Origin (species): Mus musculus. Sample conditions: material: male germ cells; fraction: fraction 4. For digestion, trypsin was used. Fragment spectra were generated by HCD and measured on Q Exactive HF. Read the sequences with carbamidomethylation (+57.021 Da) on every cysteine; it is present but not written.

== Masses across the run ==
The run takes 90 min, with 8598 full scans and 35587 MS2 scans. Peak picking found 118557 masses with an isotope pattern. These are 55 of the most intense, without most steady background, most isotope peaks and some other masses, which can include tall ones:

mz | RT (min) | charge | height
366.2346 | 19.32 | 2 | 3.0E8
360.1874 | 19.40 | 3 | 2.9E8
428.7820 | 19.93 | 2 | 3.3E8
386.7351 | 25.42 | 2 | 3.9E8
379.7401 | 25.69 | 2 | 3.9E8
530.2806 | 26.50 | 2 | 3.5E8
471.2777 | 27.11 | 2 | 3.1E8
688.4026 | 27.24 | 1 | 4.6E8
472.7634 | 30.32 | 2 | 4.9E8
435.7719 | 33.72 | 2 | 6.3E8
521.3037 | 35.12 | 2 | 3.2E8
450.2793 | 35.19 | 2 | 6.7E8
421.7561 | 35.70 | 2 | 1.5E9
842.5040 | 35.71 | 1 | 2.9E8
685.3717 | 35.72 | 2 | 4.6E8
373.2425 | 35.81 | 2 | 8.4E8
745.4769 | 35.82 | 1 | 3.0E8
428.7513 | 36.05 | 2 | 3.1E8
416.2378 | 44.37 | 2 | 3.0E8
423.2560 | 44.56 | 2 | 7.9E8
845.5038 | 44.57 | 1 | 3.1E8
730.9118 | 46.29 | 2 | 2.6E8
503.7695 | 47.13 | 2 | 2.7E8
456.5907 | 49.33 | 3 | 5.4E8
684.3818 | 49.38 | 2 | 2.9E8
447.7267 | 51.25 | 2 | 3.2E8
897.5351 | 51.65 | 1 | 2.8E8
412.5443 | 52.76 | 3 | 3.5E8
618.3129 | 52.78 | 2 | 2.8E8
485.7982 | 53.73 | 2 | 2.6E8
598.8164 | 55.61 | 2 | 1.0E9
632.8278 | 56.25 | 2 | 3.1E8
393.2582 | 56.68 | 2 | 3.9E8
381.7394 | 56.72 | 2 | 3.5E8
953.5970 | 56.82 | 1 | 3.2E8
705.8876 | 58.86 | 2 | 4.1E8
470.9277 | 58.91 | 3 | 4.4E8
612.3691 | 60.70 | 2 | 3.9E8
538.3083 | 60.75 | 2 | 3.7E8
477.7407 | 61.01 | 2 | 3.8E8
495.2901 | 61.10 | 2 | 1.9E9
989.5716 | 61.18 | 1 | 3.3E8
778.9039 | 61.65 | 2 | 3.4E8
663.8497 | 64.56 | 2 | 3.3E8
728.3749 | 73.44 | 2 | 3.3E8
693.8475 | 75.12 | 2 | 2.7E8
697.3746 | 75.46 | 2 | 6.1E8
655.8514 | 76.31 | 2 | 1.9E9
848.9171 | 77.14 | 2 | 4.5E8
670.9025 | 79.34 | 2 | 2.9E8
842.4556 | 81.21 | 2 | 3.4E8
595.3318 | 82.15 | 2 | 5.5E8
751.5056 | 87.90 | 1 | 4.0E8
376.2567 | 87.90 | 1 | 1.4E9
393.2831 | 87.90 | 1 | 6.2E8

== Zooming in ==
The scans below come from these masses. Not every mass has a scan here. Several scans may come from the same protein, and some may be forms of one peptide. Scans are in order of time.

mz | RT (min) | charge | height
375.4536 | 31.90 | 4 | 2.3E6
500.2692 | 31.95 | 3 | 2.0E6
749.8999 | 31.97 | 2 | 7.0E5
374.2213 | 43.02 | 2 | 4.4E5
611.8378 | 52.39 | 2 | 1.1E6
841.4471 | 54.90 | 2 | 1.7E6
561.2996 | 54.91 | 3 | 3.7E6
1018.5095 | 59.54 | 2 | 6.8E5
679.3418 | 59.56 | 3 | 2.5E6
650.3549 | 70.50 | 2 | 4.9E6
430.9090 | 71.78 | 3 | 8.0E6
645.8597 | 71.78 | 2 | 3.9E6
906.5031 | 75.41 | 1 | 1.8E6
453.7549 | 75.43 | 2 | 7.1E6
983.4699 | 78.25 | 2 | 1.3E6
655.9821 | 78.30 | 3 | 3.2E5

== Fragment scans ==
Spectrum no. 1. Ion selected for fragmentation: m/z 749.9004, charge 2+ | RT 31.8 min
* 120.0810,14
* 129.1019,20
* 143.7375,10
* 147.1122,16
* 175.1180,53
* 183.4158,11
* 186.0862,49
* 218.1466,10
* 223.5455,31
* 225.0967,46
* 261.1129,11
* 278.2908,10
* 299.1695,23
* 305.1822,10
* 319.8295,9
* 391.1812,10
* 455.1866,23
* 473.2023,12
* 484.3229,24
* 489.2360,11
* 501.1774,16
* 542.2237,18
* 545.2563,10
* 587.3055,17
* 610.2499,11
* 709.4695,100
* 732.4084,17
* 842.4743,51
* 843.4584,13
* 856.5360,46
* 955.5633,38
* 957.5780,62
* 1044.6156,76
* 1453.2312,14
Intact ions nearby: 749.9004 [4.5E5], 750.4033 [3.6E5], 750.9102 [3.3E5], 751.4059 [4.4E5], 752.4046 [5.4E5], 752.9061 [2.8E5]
Suggested sequence: TESHSTFPKPVLR (99%)
Assigned peaks:
* 120.0810,14 (immonium F)
* 129.1019,20 (unassigned)
* 143.7375,10 (unassigned)
* 147.1122,16 (unassigned)
* 175.1180,53 (y1)
* 183.4158,11 (unassigned)
* 186.0862,49 (unassigned)
* 218.1466,10 (unassigned)
* 223.5455,31 (unassigned)
* 225.0967,46 (internal SH)
* 261.1129,11 (unassigned)
* 278.2908,10 (unassigned)
* 299.1695,23 (unassigned)
* 305.1822,10 (unassigned)
* 319.8295,9 (unassigned)
* 391.1812,10 (unassigned)
* 455.1866,23 (b4)
* 473.2023,12 (unassigned)
* 484.3229,24 (y4)
* 489.2360,11 (unassigned)
* 501.1774,16 (unassigned)
* 542.2237,18 (b5)
* 545.2563,10 (unassigned)
* 587.3055,17 (unassigned)
* 610.2499,11 (unassigned)
* 709.4695,100 (y6)
* 732.4084,17 (unassigned)
* 842.4743,51 (unassigned)
* 843.4584,13 (unassigned)
* 856.5360,46 (y7)
* 955.5633,38 (unassigned)
* 957.5780,62 (y8)
* 1044.6156,76 (y9)
* 1453.2312,14 (unassigned)

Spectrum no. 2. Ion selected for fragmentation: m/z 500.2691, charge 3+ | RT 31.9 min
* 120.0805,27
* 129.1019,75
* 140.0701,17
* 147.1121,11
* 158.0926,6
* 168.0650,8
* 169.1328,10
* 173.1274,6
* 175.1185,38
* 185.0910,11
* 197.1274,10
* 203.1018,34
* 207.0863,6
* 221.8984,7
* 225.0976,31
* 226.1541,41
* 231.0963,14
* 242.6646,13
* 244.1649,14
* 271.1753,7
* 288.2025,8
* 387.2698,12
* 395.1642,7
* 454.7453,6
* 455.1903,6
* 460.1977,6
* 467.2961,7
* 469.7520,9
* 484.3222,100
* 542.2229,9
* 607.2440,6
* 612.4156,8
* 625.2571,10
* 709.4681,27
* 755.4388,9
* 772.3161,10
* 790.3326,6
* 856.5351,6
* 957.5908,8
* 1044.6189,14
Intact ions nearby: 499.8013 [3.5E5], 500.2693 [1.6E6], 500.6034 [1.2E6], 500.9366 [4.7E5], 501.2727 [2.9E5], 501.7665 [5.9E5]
The same neutral mass as scan 1, in a different charge state and at about the same time. Recurring here: that scan's b4, b5, y1, y4, y6, y7, y8 and y9.
Suggested sequence: TESHSTFPKPVLR (99%)
Assigned peaks:
* 120.0805,27 (immonium F)
* 129.1019,75 (unassigned)
* 140.0701,17 (unassigned)
* 147.1121,11 (unassigned)
* 158.0926,6 (y1-NH3)
* 168.0650,8 (unassigned)
* 169.1328,10 (internal PV-CO)
* 173.1274,6 (unassigned)
* 175.1185,38 (y1)
* 185.0910,11 (unassigned)
* 197.1274,10 (internal PV)
* 203.1018,34 (a2)
* 207.0863,6 (internal SH-H2O)
* 221.8984,7 (unassigned)
* 225.0976,31 (internal SH)
* 226.1541,41 (internal PK)
* 231.0963,14 (b2)
* 242.6646,13 (y4(2+))
* 244.1649,14 (unassigned)
* 271.1753,7 (y2-NH3)
* 288.2025,8 (y2)
* 387.2698,12 (y3)
* 395.1642,7 (unassigned)
* 454.7453,6 (unassigned)
* 455.1903,6 (b4)
* 460.1977,6 (unassigned)
* 467.2961,7 (y4-NH3)
* 469.7520,9 (unassigned)
* 484.3222,100 (y4)
* 542.2229,9 (b5)
* 607.2440,6 (unassigned)
* 612.4156,8 (y5)
* 625.2571,10 (b6-H2O)
* 709.4681,27 (y6)
* 755.4388,9 (unassigned)
* 772.3161,10 (b7-H2O)
* 790.3326,6 (b7)
* 856.5351,6 (y7)
* 957.5908,8 (y8)
* 1044.6189,14 (y9)

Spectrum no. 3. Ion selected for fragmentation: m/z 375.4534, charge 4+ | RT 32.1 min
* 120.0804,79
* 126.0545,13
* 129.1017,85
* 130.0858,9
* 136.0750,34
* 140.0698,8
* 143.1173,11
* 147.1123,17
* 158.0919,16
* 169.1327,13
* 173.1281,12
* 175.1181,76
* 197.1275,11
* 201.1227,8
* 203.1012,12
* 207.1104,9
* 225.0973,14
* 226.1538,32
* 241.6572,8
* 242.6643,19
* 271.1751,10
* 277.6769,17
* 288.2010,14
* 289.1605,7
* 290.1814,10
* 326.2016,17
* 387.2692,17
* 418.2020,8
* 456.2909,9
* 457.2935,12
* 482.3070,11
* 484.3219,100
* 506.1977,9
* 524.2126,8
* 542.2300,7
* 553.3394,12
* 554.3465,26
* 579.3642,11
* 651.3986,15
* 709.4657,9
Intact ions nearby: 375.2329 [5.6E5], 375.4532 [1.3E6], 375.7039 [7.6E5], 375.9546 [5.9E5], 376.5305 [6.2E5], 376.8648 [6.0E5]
The same neutral mass as scan 2, at another charge and at about the same time. Shared peaks include that scan's y1, y2, y3, y4, y4(2+) and y6.
Suggested sequence: TESHSTFPKPVLR (99%)
Assigned peaks:
* 120.0804,79 (immonium F)
* 126.0545,13 (unassigned)
* 129.1017,85 (unassigned)
* 130.0858,9 (unassigned)
* 136.0750,34 (unassigned)
* 140.0698,8 (unassigned)
* 143.1173,11 (unassigned)
* 147.1123,17 (unassigned)
* 158.0919,16 (y1-NH3)
* 169.1327,13 (internal PV-CO)
* 173.1281,12 (unassigned)
* 175.1181,76 (y1)
* 197.1275,11 (internal PV)
* 201.1227,8 (unassigned)
* 203.1012,12 (a2)
* 207.1104,9 (unassigned)
* 225.0973,14 (internal SH)
* 226.1538,32 (internal PK)
* 241.6572,8 (unassigned)
* 242.6643,19 (y4(2+))
* 271.1751,10 (y2-NH3)
* 277.6769,17 (unassigned)
* 288.2010,14 (y2)
* 289.1605,7 (unassigned)
* 290.1814,10 (unassigned)
* 326.2016,17 (unassigned)
* 387.2692,17 (y3)
* 418.2020,8 (unassigned)
* 456.2909,9 (unassigned)
* 457.2935,12 (unassigned)
* 482.3070,11 (unassigned)
* 484.3219,100 (y4)
* 506.1977,9 (unassigned)
* 524.2126,8 (unassigned)
* 542.2300,7 (unassigned)
* 553.3394,12 (unassigned)
* 554.3465,26 (unassigned)
* 579.3642,11 (unassigned)
* 651.3986,15 (unassigned)
* 709.4657,9 (y6)

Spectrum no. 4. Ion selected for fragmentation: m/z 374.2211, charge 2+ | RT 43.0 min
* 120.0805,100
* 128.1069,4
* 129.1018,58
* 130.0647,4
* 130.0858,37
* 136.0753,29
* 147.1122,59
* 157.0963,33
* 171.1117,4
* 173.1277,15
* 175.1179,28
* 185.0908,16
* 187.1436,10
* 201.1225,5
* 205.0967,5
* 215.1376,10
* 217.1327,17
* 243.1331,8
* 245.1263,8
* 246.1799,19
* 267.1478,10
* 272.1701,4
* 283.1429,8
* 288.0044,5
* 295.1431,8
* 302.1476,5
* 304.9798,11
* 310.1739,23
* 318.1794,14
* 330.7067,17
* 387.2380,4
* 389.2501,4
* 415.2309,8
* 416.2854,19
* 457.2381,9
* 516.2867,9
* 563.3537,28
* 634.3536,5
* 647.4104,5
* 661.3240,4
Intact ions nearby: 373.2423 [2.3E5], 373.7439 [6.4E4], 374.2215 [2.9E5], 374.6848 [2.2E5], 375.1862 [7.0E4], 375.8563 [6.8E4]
Suggested sequence: SPFGIVK (90%)
Assigned peaks:
* 120.0805,100 (immonium F)
* 128.1069,4 (unassigned)
* 129.1018,58 (y1-H2O)
* 130.0647,4 (unassigned)
* 130.0858,37 (y1-NH3)
* 136.0753,29 (unassigned)
* 147.1122,59 (y1)
* 157.0963,33 (a2)
* 171.1117,4 (internal GI)
* 173.1277,15 (unassigned)
* 175.1179,28 (unassigned)
* 185.0908,16 (b2)
* 187.1436,10 (unassigned)
* 201.1225,5 (unassigned)
* 205.0967,5 (internal FG)
* 215.1376,10 (unassigned)
* 217.1327,17 (internal PF-CO)
* 243.1331,8 (unassigned)
* 245.1263,8 (internal PF)
* 246.1799,19 (y2)
* 267.1478,10 (unassigned)
* 272.1701,4 (unassigned)
* 283.1429,8 (unassigned)
* 288.0044,5 (unassigned)
* 295.1431,8 (unassigned)
* 302.1476,5 (internal PFG)
* 304.9798,11 (unassigned)
* 310.1739,23 (unassigned)
* 318.1794,14 (internal FGI)
* 330.7067,17 (y6(2+))
* 387.2380,4 (unassigned)
* 389.2501,4 (unassigned)
* 415.2309,8 (internal PFGI)
* 416.2854,19 (y4)
* 457.2381,9 (unassigned)
* 516.2867,9 (unassigned)
* 563.3537,28 (y5)
* 634.3536,5 (unassigned)
* 647.4104,5 (unassigned)
* 661.3240,4 (unassigned)

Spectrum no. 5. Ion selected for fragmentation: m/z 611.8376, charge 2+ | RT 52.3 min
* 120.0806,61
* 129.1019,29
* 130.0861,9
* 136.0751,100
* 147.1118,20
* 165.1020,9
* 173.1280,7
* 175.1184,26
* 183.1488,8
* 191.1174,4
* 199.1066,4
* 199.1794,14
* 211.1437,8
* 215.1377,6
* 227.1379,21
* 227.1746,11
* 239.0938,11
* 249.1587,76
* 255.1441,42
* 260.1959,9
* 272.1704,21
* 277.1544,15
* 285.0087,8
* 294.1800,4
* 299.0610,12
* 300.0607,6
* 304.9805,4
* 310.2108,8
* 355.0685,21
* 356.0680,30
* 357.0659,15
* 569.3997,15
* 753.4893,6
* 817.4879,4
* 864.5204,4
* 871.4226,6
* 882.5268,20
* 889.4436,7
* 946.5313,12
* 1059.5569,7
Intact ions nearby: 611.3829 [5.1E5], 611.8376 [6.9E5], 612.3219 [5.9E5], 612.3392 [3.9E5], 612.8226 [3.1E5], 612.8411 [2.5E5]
Suggested sequence: YIETM[+15.9949]PLVIK (99%)
Assigned peaks:
* 120.0806,61 (unassigned)
* 129.1019,29 (y1-H2O)
* 130.0861,9 (y1-NH3)
* 136.0751,100 (immonium Y)
* 147.1118,20 (y1)
* 165.1020,9 (unassigned)
* 173.1280,7 (unassigned)
* 175.1184,26 (unassigned)
* 183.1488,8 (unassigned)
* 191.1174,4 (unassigned)
* 199.1066,4 (unassigned)
* 199.1794,14 (unassigned)
* 211.1437,8 (unassigned)
* 215.1377,6 (unassigned)
* 227.1379,21 (unassigned)
* 227.1746,11 (unassigned)
* 239.0938,11 (unassigned)
* 249.1587,76 (a2)
* 255.1441,42 (unassigned)
* 260.1959,9 (y2)
* 272.1704,21 (unassigned)
* 277.1544,15 (b2)
* 285.0087,8 (unassigned)
* 294.1800,4 (unassigned)
* 299.0610,12 (unassigned)
* 300.0607,6 (unassigned)
* 304.9805,4 (unassigned)
* 310.2108,8 (internal PLV)
* 355.0685,21 (unassigned)
* 356.0680,30 (unassigned)
* 357.0659,15 (unassigned)
* 569.3997,15 (y5)
* 753.4893,6 (y7-CH4SO)
* 817.4879,4 (y7)
* 864.5204,4 (unassigned)
* 871.4226,6 (unassigned)
* 882.5268,20 (y8-CH4SO)
* 889.4436,7 (unassigned)
* 946.5313,12 (y8)
* 1059.5569,7 (unassigned)

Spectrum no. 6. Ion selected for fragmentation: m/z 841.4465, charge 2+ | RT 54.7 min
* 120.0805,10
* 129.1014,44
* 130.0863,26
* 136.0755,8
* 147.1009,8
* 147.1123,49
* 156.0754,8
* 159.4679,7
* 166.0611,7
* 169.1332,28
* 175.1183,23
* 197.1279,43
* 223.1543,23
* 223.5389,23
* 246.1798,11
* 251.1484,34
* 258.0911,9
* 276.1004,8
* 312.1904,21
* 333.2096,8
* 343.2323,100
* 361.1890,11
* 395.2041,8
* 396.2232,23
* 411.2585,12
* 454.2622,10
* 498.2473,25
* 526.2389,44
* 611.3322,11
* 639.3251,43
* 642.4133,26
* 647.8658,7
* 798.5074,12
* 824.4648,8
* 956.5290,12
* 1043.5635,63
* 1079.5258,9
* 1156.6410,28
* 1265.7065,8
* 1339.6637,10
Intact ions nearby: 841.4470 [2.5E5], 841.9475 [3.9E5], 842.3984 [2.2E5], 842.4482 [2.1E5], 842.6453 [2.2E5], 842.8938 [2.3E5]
Suggested sequence: MSGLHISGQSVLEPVK (90%)
Assigned peaks:
* 120.0805,10 (unassigned)
* 129.1014,44 (y1-H2O)
* 130.0863,26 (y1-NH3)
* 136.0755,8 (unassigned)
* 147.1009,8 (unassigned)
* 147.1123,49 (y1)
* 156.0754,8 (unassigned)
* 159.4679,7 (unassigned)
* 166.0611,7 (unassigned)
* 169.1332,28 (internal PV-CO)
* 175.1183,23 (unassigned)
* 197.1279,43 (internal PV)
* 223.1543,23 (internal LH-CO)
* 223.5389,23 (unassigned)
* 246.1798,11 (y2)
* 251.1484,34 (internal LH)
* 258.0911,9 (b3-H2O)
* 276.1004,8 (b3)
* 312.1904,21 (unassigned)
* 333.2096,8 (unassigned)
* 343.2323,100 (y3)
* 361.1890,11 (unassigned)
* 395.2041,8 (internal SGLH)
* 396.2232,23 (unassigned)
* 411.2585,12 (unassigned)
* 454.2622,10 (y4-H2O)
* 498.2473,25 (a5)
* 526.2389,44 (b5)
* 611.3322,11 (a6)
* 639.3251,43 (b6)
* 642.4133,26 (unassigned)
* 647.8658,7 (unassigned)
* 798.5074,12 (unassigned)
* 824.4648,8 (unassigned)
* 956.5290,12 (y9)
* 1043.5635,63 (y10)
* 1079.5258,9 (b11-H2O)
* 1156.6410,28 (y11)
* 1265.7065,8 (unassigned)
* 1339.6637,10 (b13)

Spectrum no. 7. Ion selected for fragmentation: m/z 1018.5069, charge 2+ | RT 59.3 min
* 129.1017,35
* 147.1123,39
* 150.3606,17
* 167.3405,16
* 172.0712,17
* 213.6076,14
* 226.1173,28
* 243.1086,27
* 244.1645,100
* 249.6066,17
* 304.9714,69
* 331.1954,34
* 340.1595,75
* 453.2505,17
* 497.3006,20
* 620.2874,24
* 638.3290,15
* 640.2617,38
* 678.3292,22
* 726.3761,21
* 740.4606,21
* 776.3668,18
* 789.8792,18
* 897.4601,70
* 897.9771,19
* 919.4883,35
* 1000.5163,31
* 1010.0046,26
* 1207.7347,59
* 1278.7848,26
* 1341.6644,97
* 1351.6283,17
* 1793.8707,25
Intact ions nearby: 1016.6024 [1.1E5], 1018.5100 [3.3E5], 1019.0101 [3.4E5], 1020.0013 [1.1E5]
Suggested sequence: QNPQNIGEHVLTCTLSPK (90%)
Assigned peaks:
* 129.1017,35 (y1-H2O)
* 147.1123,39 (y1)
* 150.3606,17 (unassigned)
* 167.3405,16 (unassigned)
* 172.0712,17 (unassigned)
* 213.6076,14 (unassigned)
* 226.1173,28 (internal PQ)
* 243.1086,27 (b2)
* 244.1645,100 (y2)
* 249.6066,17 (unassigned)
* 304.9714,69 (unassigned)
* 331.1954,34 (y3)
* 340.1595,75 (b3)
* 453.2505,17 (unassigned)
* 497.3006,20 (unassigned)
* 620.2874,24 (unassigned)
* 638.3290,15 (unassigned)
* 640.2617,38 (unassigned)
* 678.3292,22 (unassigned)
* 726.3761,21 (unassigned)
* 740.4606,21 (unassigned)
* 776.3668,18 (unassigned)
* 789.8792,18 (unassigned)
* 897.4601,70 (y16(2+))
* 897.9771,19 (unassigned)
* 919.4883,35 (y8)
* 1000.5163,31 (unassigned)
* 1010.0046,26 (precursor-NH3(2+))
* 1207.7347,59 (unassigned)
* 1278.7848,26 (unassigned)
* 1341.6644,97 (unassigned)
* 1351.6283,17 (unassigned)
* 1793.8707,25 (unassigned)

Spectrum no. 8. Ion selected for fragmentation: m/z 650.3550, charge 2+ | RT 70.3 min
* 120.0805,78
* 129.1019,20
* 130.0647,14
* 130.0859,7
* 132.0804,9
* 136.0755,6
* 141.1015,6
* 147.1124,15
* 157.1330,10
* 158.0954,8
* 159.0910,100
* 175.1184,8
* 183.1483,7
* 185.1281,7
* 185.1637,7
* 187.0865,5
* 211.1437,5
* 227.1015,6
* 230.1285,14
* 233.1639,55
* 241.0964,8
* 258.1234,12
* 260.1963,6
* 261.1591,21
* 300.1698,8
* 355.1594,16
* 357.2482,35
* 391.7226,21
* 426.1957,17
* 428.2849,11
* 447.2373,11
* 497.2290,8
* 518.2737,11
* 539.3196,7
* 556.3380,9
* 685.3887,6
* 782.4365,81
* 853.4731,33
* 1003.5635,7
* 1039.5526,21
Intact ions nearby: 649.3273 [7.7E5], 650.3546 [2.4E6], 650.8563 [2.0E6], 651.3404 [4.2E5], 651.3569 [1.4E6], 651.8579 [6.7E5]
Suggested sequence: FLWAPEQAPLK (99%)
Assigned peaks:
* 120.0805,78 (immonium F)
* 129.1019,20 (y1-H2O)
* 130.0647,14 (unassigned)
* 130.0859,7 (y1-NH3)
* 132.0804,9 (unassigned)
* 136.0755,6 (unassigned)
* 141.1015,6 (unassigned)
* 147.1124,15 (y1)
* 157.1330,10 (unassigned)
* 158.0954,8 (unassigned)
* 159.0910,100 (immonium W)
* 175.1184,8 (unassigned)
* 183.1483,7 (internal PL-CO)
* 185.1281,7 (unassigned)
* 185.1637,7 (unassigned)
* 187.0865,5 (unassigned)
* 211.1437,5 (internal PL)
* 227.1015,6 (internal PE)
* 230.1285,14 (internal WA-CO)
* 233.1639,55 (a2)
* 241.0964,8 (unassigned)
* 258.1234,12 (internal WA)
* 260.1963,6 (y2)
* 261.1591,21 (b2)
* 300.1698,8 (internal LW)
* 355.1594,16 (internal PEQ)
* 357.2482,35 (y3)
* 391.7226,21 (y7(2+))
* 426.1957,17 (internal APEQ)
* 428.2849,11 (y4)
* 447.2373,11 (b3)
* 497.2290,8 (unassigned)
* 518.2737,11 (b4)
* 539.3196,7 (y5-NH3)
* 556.3380,9 (y5)
* 685.3887,6 (y6)
* 782.4365,81 (y7)
* 853.4731,33 (y8)
* 1003.5635,7 (unassigned)
* 1039.5526,21 (y9)

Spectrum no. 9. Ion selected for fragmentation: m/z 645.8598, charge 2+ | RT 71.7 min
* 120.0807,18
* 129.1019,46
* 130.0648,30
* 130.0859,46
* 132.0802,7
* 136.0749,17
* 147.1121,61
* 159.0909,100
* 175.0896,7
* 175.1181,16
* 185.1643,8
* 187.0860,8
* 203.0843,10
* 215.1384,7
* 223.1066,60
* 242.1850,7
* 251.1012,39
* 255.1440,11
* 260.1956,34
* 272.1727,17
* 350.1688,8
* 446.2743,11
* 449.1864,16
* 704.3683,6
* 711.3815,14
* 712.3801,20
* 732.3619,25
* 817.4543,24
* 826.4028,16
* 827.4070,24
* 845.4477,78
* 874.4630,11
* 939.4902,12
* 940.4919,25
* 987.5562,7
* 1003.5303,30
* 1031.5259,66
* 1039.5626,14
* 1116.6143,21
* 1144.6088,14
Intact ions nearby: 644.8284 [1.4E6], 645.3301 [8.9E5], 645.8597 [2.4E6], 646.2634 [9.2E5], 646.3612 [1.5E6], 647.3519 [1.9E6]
Suggested sequence: IDREFALWLK (90%)
Assigned peaks:
* 120.0807,18 (immonium F)
* 129.1019,46 (y1-H2O)
* 130.0648,30 (unassigned)
* 130.0859,46 (y1-NH3)
* 132.0802,7 (unassigned)
* 136.0749,17 (unassigned)
* 147.1121,61 (y1)
* 159.0909,100 (immonium W)
* 175.0896,7 (unassigned)
* 175.1181,16 (unassigned)
* 185.1643,8 (unassigned)
* 187.0860,8 (unassigned)
* 203.0843,10 (unassigned)
* 215.1384,7 (unassigned)
* 223.1066,60 (unassigned)
* 242.1850,7 (y2-H2O)
* 251.1012,39 (unassigned)
* 255.1440,11 (unassigned)
* 260.1956,34 (y2)
* 272.1727,17 (unassigned)
* 350.1688,8 (unassigned)
* 446.2743,11 (y3)
* 449.1864,16 (unassigned)
* 704.3683,6 (a6)
* 711.3815,14 (unassigned)
* 712.3801,20 (unassigned)
* 732.3619,25 (b6)
* 817.4543,24 (a7)
* 826.4028,16 (unassigned)
* 827.4070,24 (unassigned)
* 845.4477,78 (b7)
* 874.4630,11 (unassigned)
* 939.4902,12 (unassigned)
* 940.4919,25 (unassigned)
* 987.5562,7 (unassigned)
* 1003.5303,30 (a8)
* 1031.5259,66 (b8)
* 1039.5626,14 (unassigned)
* 1116.6143,21 (a9)
* 1144.6088,14 (b9)
Another precursor seems to contribute: SYVIDYYLPR (2+), giving 175.12 (y1) | 251.10 (b2) | 272.17 (y2) | 350.17 (b3) | 711.38 (y5) | 826.40 (y6) | 939.49 (y7)

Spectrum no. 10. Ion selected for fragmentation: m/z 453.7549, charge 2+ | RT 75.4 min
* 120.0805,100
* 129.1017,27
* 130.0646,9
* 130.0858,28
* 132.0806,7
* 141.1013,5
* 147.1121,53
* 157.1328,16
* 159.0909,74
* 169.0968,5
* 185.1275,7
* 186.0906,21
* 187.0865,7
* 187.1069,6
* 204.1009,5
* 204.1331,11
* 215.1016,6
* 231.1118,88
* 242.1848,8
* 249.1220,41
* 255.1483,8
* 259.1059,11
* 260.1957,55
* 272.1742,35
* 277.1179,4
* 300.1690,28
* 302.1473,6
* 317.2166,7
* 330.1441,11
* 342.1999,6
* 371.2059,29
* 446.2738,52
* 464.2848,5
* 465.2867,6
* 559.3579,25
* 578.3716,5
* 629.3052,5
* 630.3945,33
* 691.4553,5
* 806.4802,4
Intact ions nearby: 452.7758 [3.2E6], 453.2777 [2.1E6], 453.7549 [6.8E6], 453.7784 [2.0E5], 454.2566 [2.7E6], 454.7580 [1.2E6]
Compared with scan 9, the neutral mass is about 384.21 Da lighter. Recurring here: scan 9's y1, y2 and y3.
Suggested sequence: EFALWLK (99%)
Assigned peaks:
* 120.0805,100 (immonium F)
* 129.1017,27 (y1-H2O)
* 130.0646,9 (unassigned)
* 130.0858,28 (y1-NH3)
* 132.0806,7 (unassigned)
* 141.1013,5 (unassigned)
* 147.1121,53 (y1)
* 157.1328,16 (internal AL-CO)
* 159.0909,74 (immonium W)
* 169.0968,5 (unassigned)
* 185.1275,7 (internal AL)
* 186.0906,21 (unassigned)
* 187.0865,7 (unassigned)
* 187.1069,6 (unassigned)
* 204.1009,5 (unassigned)
* 204.1331,11 (unassigned)
* 215.1016,6 (unassigned)
* 231.1118,88 (unassigned)
* 242.1848,8 (y2-H2O)
* 249.1220,41 (a2)
* 255.1483,8 (unassigned)
* 259.1059,11 (b2-H2O)
* 260.1957,55 (y2)
* 272.1742,35 (internal LW-CO)
* 277.1179,4 (b2)
* 300.1690,28 (internal LW)
* 302.1473,6 (unassigned)
* 317.2166,7 (unassigned)
* 330.1441,11 (b3-H2O)
* 342.1999,6 (unassigned)
* 371.2059,29 (internal ALW)
* 446.2738,52 (y3)
* 464.2848,5 (unassigned)
* 465.2867,6 (unassigned)
* 559.3579,25 (y4)
* 578.3716,5 (unassigned)
* 629.3052,5 (b5-H2O)
* 630.3945,33 (y5)
* 691.4553,5 (unassigned)
* 806.4802,4 (unassigned)

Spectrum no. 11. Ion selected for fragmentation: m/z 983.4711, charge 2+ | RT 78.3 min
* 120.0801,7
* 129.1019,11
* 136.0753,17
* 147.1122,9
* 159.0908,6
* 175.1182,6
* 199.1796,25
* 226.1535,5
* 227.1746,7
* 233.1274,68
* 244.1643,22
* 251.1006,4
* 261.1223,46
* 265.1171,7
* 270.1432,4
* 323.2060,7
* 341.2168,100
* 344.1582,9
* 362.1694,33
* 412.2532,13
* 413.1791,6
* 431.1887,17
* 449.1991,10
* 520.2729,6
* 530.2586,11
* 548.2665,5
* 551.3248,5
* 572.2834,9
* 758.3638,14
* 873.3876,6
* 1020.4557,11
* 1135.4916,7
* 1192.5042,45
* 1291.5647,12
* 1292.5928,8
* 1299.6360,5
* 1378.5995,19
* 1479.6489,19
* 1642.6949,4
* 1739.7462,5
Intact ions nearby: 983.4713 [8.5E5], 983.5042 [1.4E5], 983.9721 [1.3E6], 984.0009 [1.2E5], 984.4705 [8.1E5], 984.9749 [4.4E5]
Suggested sequence: LIPYTSVGDFDWCAPPK (99%)
Assigned peaks:
* 120.0801,7 (immonium F)
* 129.1019,11 (y1-H2O)
* 136.0753,17 (immonium Y)
* 147.1122,9 (y1)
* 159.0908,6 (immonium W)
* 175.1182,6 (unassigned)
* 199.1796,25 (a2)
* 226.1535,5 (y2-H2O)
* 227.1746,7 (b2)
* 233.1274,68 (internal PY-CO)
* 244.1643,22 (y2)
* 251.1006,4 (unassigned)
* 261.1223,46 (internal PY)
* 265.1171,7 (internal YT)
* 270.1432,4 (unassigned)
* 323.2060,7 (y3-H2O)
* 341.2168,100 (y3)
* 344.1582,9 (internal PYT-H2O)
* 362.1694,33 (internal PYT)
* 412.2532,13 (y4)
* 413.1791,6 (unassigned)
* 431.1887,17 (unassigned)
* 449.1991,10 (internal PYTS)
* 520.2729,6 (unassigned)
* 530.2586,11 (unassigned)
* 548.2665,5 (internal PYTSV)
* 551.3248,5 (unassigned)
* 572.2834,9 (y5)
* 758.3638,14 (y6)
* 873.3876,6 (y7)
* 1020.4557,11 (y8)
* 1135.4916,7 (y9)
* 1192.5042,45 (y10)
* 1291.5647,12 (y11)
* 1292.5928,8 (unassigned)
* 1299.6360,5 (unassigned)
* 1378.5995,19 (y12)
* 1479.6489,19 (y13)
* 1642.6949,4 (unassigned)
* 1739.7462,5 (unassigned)

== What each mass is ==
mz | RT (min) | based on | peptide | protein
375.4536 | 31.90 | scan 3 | TESHSTFPKPVLR | Znf638
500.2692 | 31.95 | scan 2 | TESHSTFPKPVLR | Znf638
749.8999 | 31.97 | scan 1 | TESHSTFPKPVLR | Znf638
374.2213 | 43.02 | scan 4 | SPFGIVK | Znf638
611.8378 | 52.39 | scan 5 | YIETM[+15.9949]PLVIK | Znf638
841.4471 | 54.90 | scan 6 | MSGLHISGQSVLEPVK | Znf638
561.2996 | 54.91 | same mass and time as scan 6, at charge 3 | MSGLHISGQSVLEPVK | Znf638
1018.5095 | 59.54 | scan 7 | QNPQNIGEHVLTCTLSPK | Znf638
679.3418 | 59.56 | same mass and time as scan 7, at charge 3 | QNPQNIGEHVLTCTLSPK | Znf638
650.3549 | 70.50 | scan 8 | FLWAPEQAPLK | Dstn
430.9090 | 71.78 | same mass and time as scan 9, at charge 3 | IDREFALWLK | Smchd1
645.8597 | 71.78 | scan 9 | IDREFALWLK | Smchd1
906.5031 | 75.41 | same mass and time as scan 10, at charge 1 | EFALWLK | Smchd1
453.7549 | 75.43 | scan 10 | EFALWLK | Smchd1
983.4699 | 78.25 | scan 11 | LIPYTSVGDFDWCAPPK | Smchd1
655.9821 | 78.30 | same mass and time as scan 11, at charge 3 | LIPYTSVGDFDWCAPPK | Smchd1

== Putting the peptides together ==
- Scans 1, 2, 3, 4, 5, 6 and 7: 5 peptides of Zinc finger protein 638 (Znf638, Q61464). These scans cover residues 292-307, 381-387, 731-740, 1062-1079 and 1410-1422 of its 1960 residues.
- Scans 9, 10 and 11: 3 peptides of Structural maintenance of chromosomes flexible hinge domain-containing protein 1 (Smchd1, Q6P5D8). These scans cover residues 480-496 and 555-564 of its 2007 residues.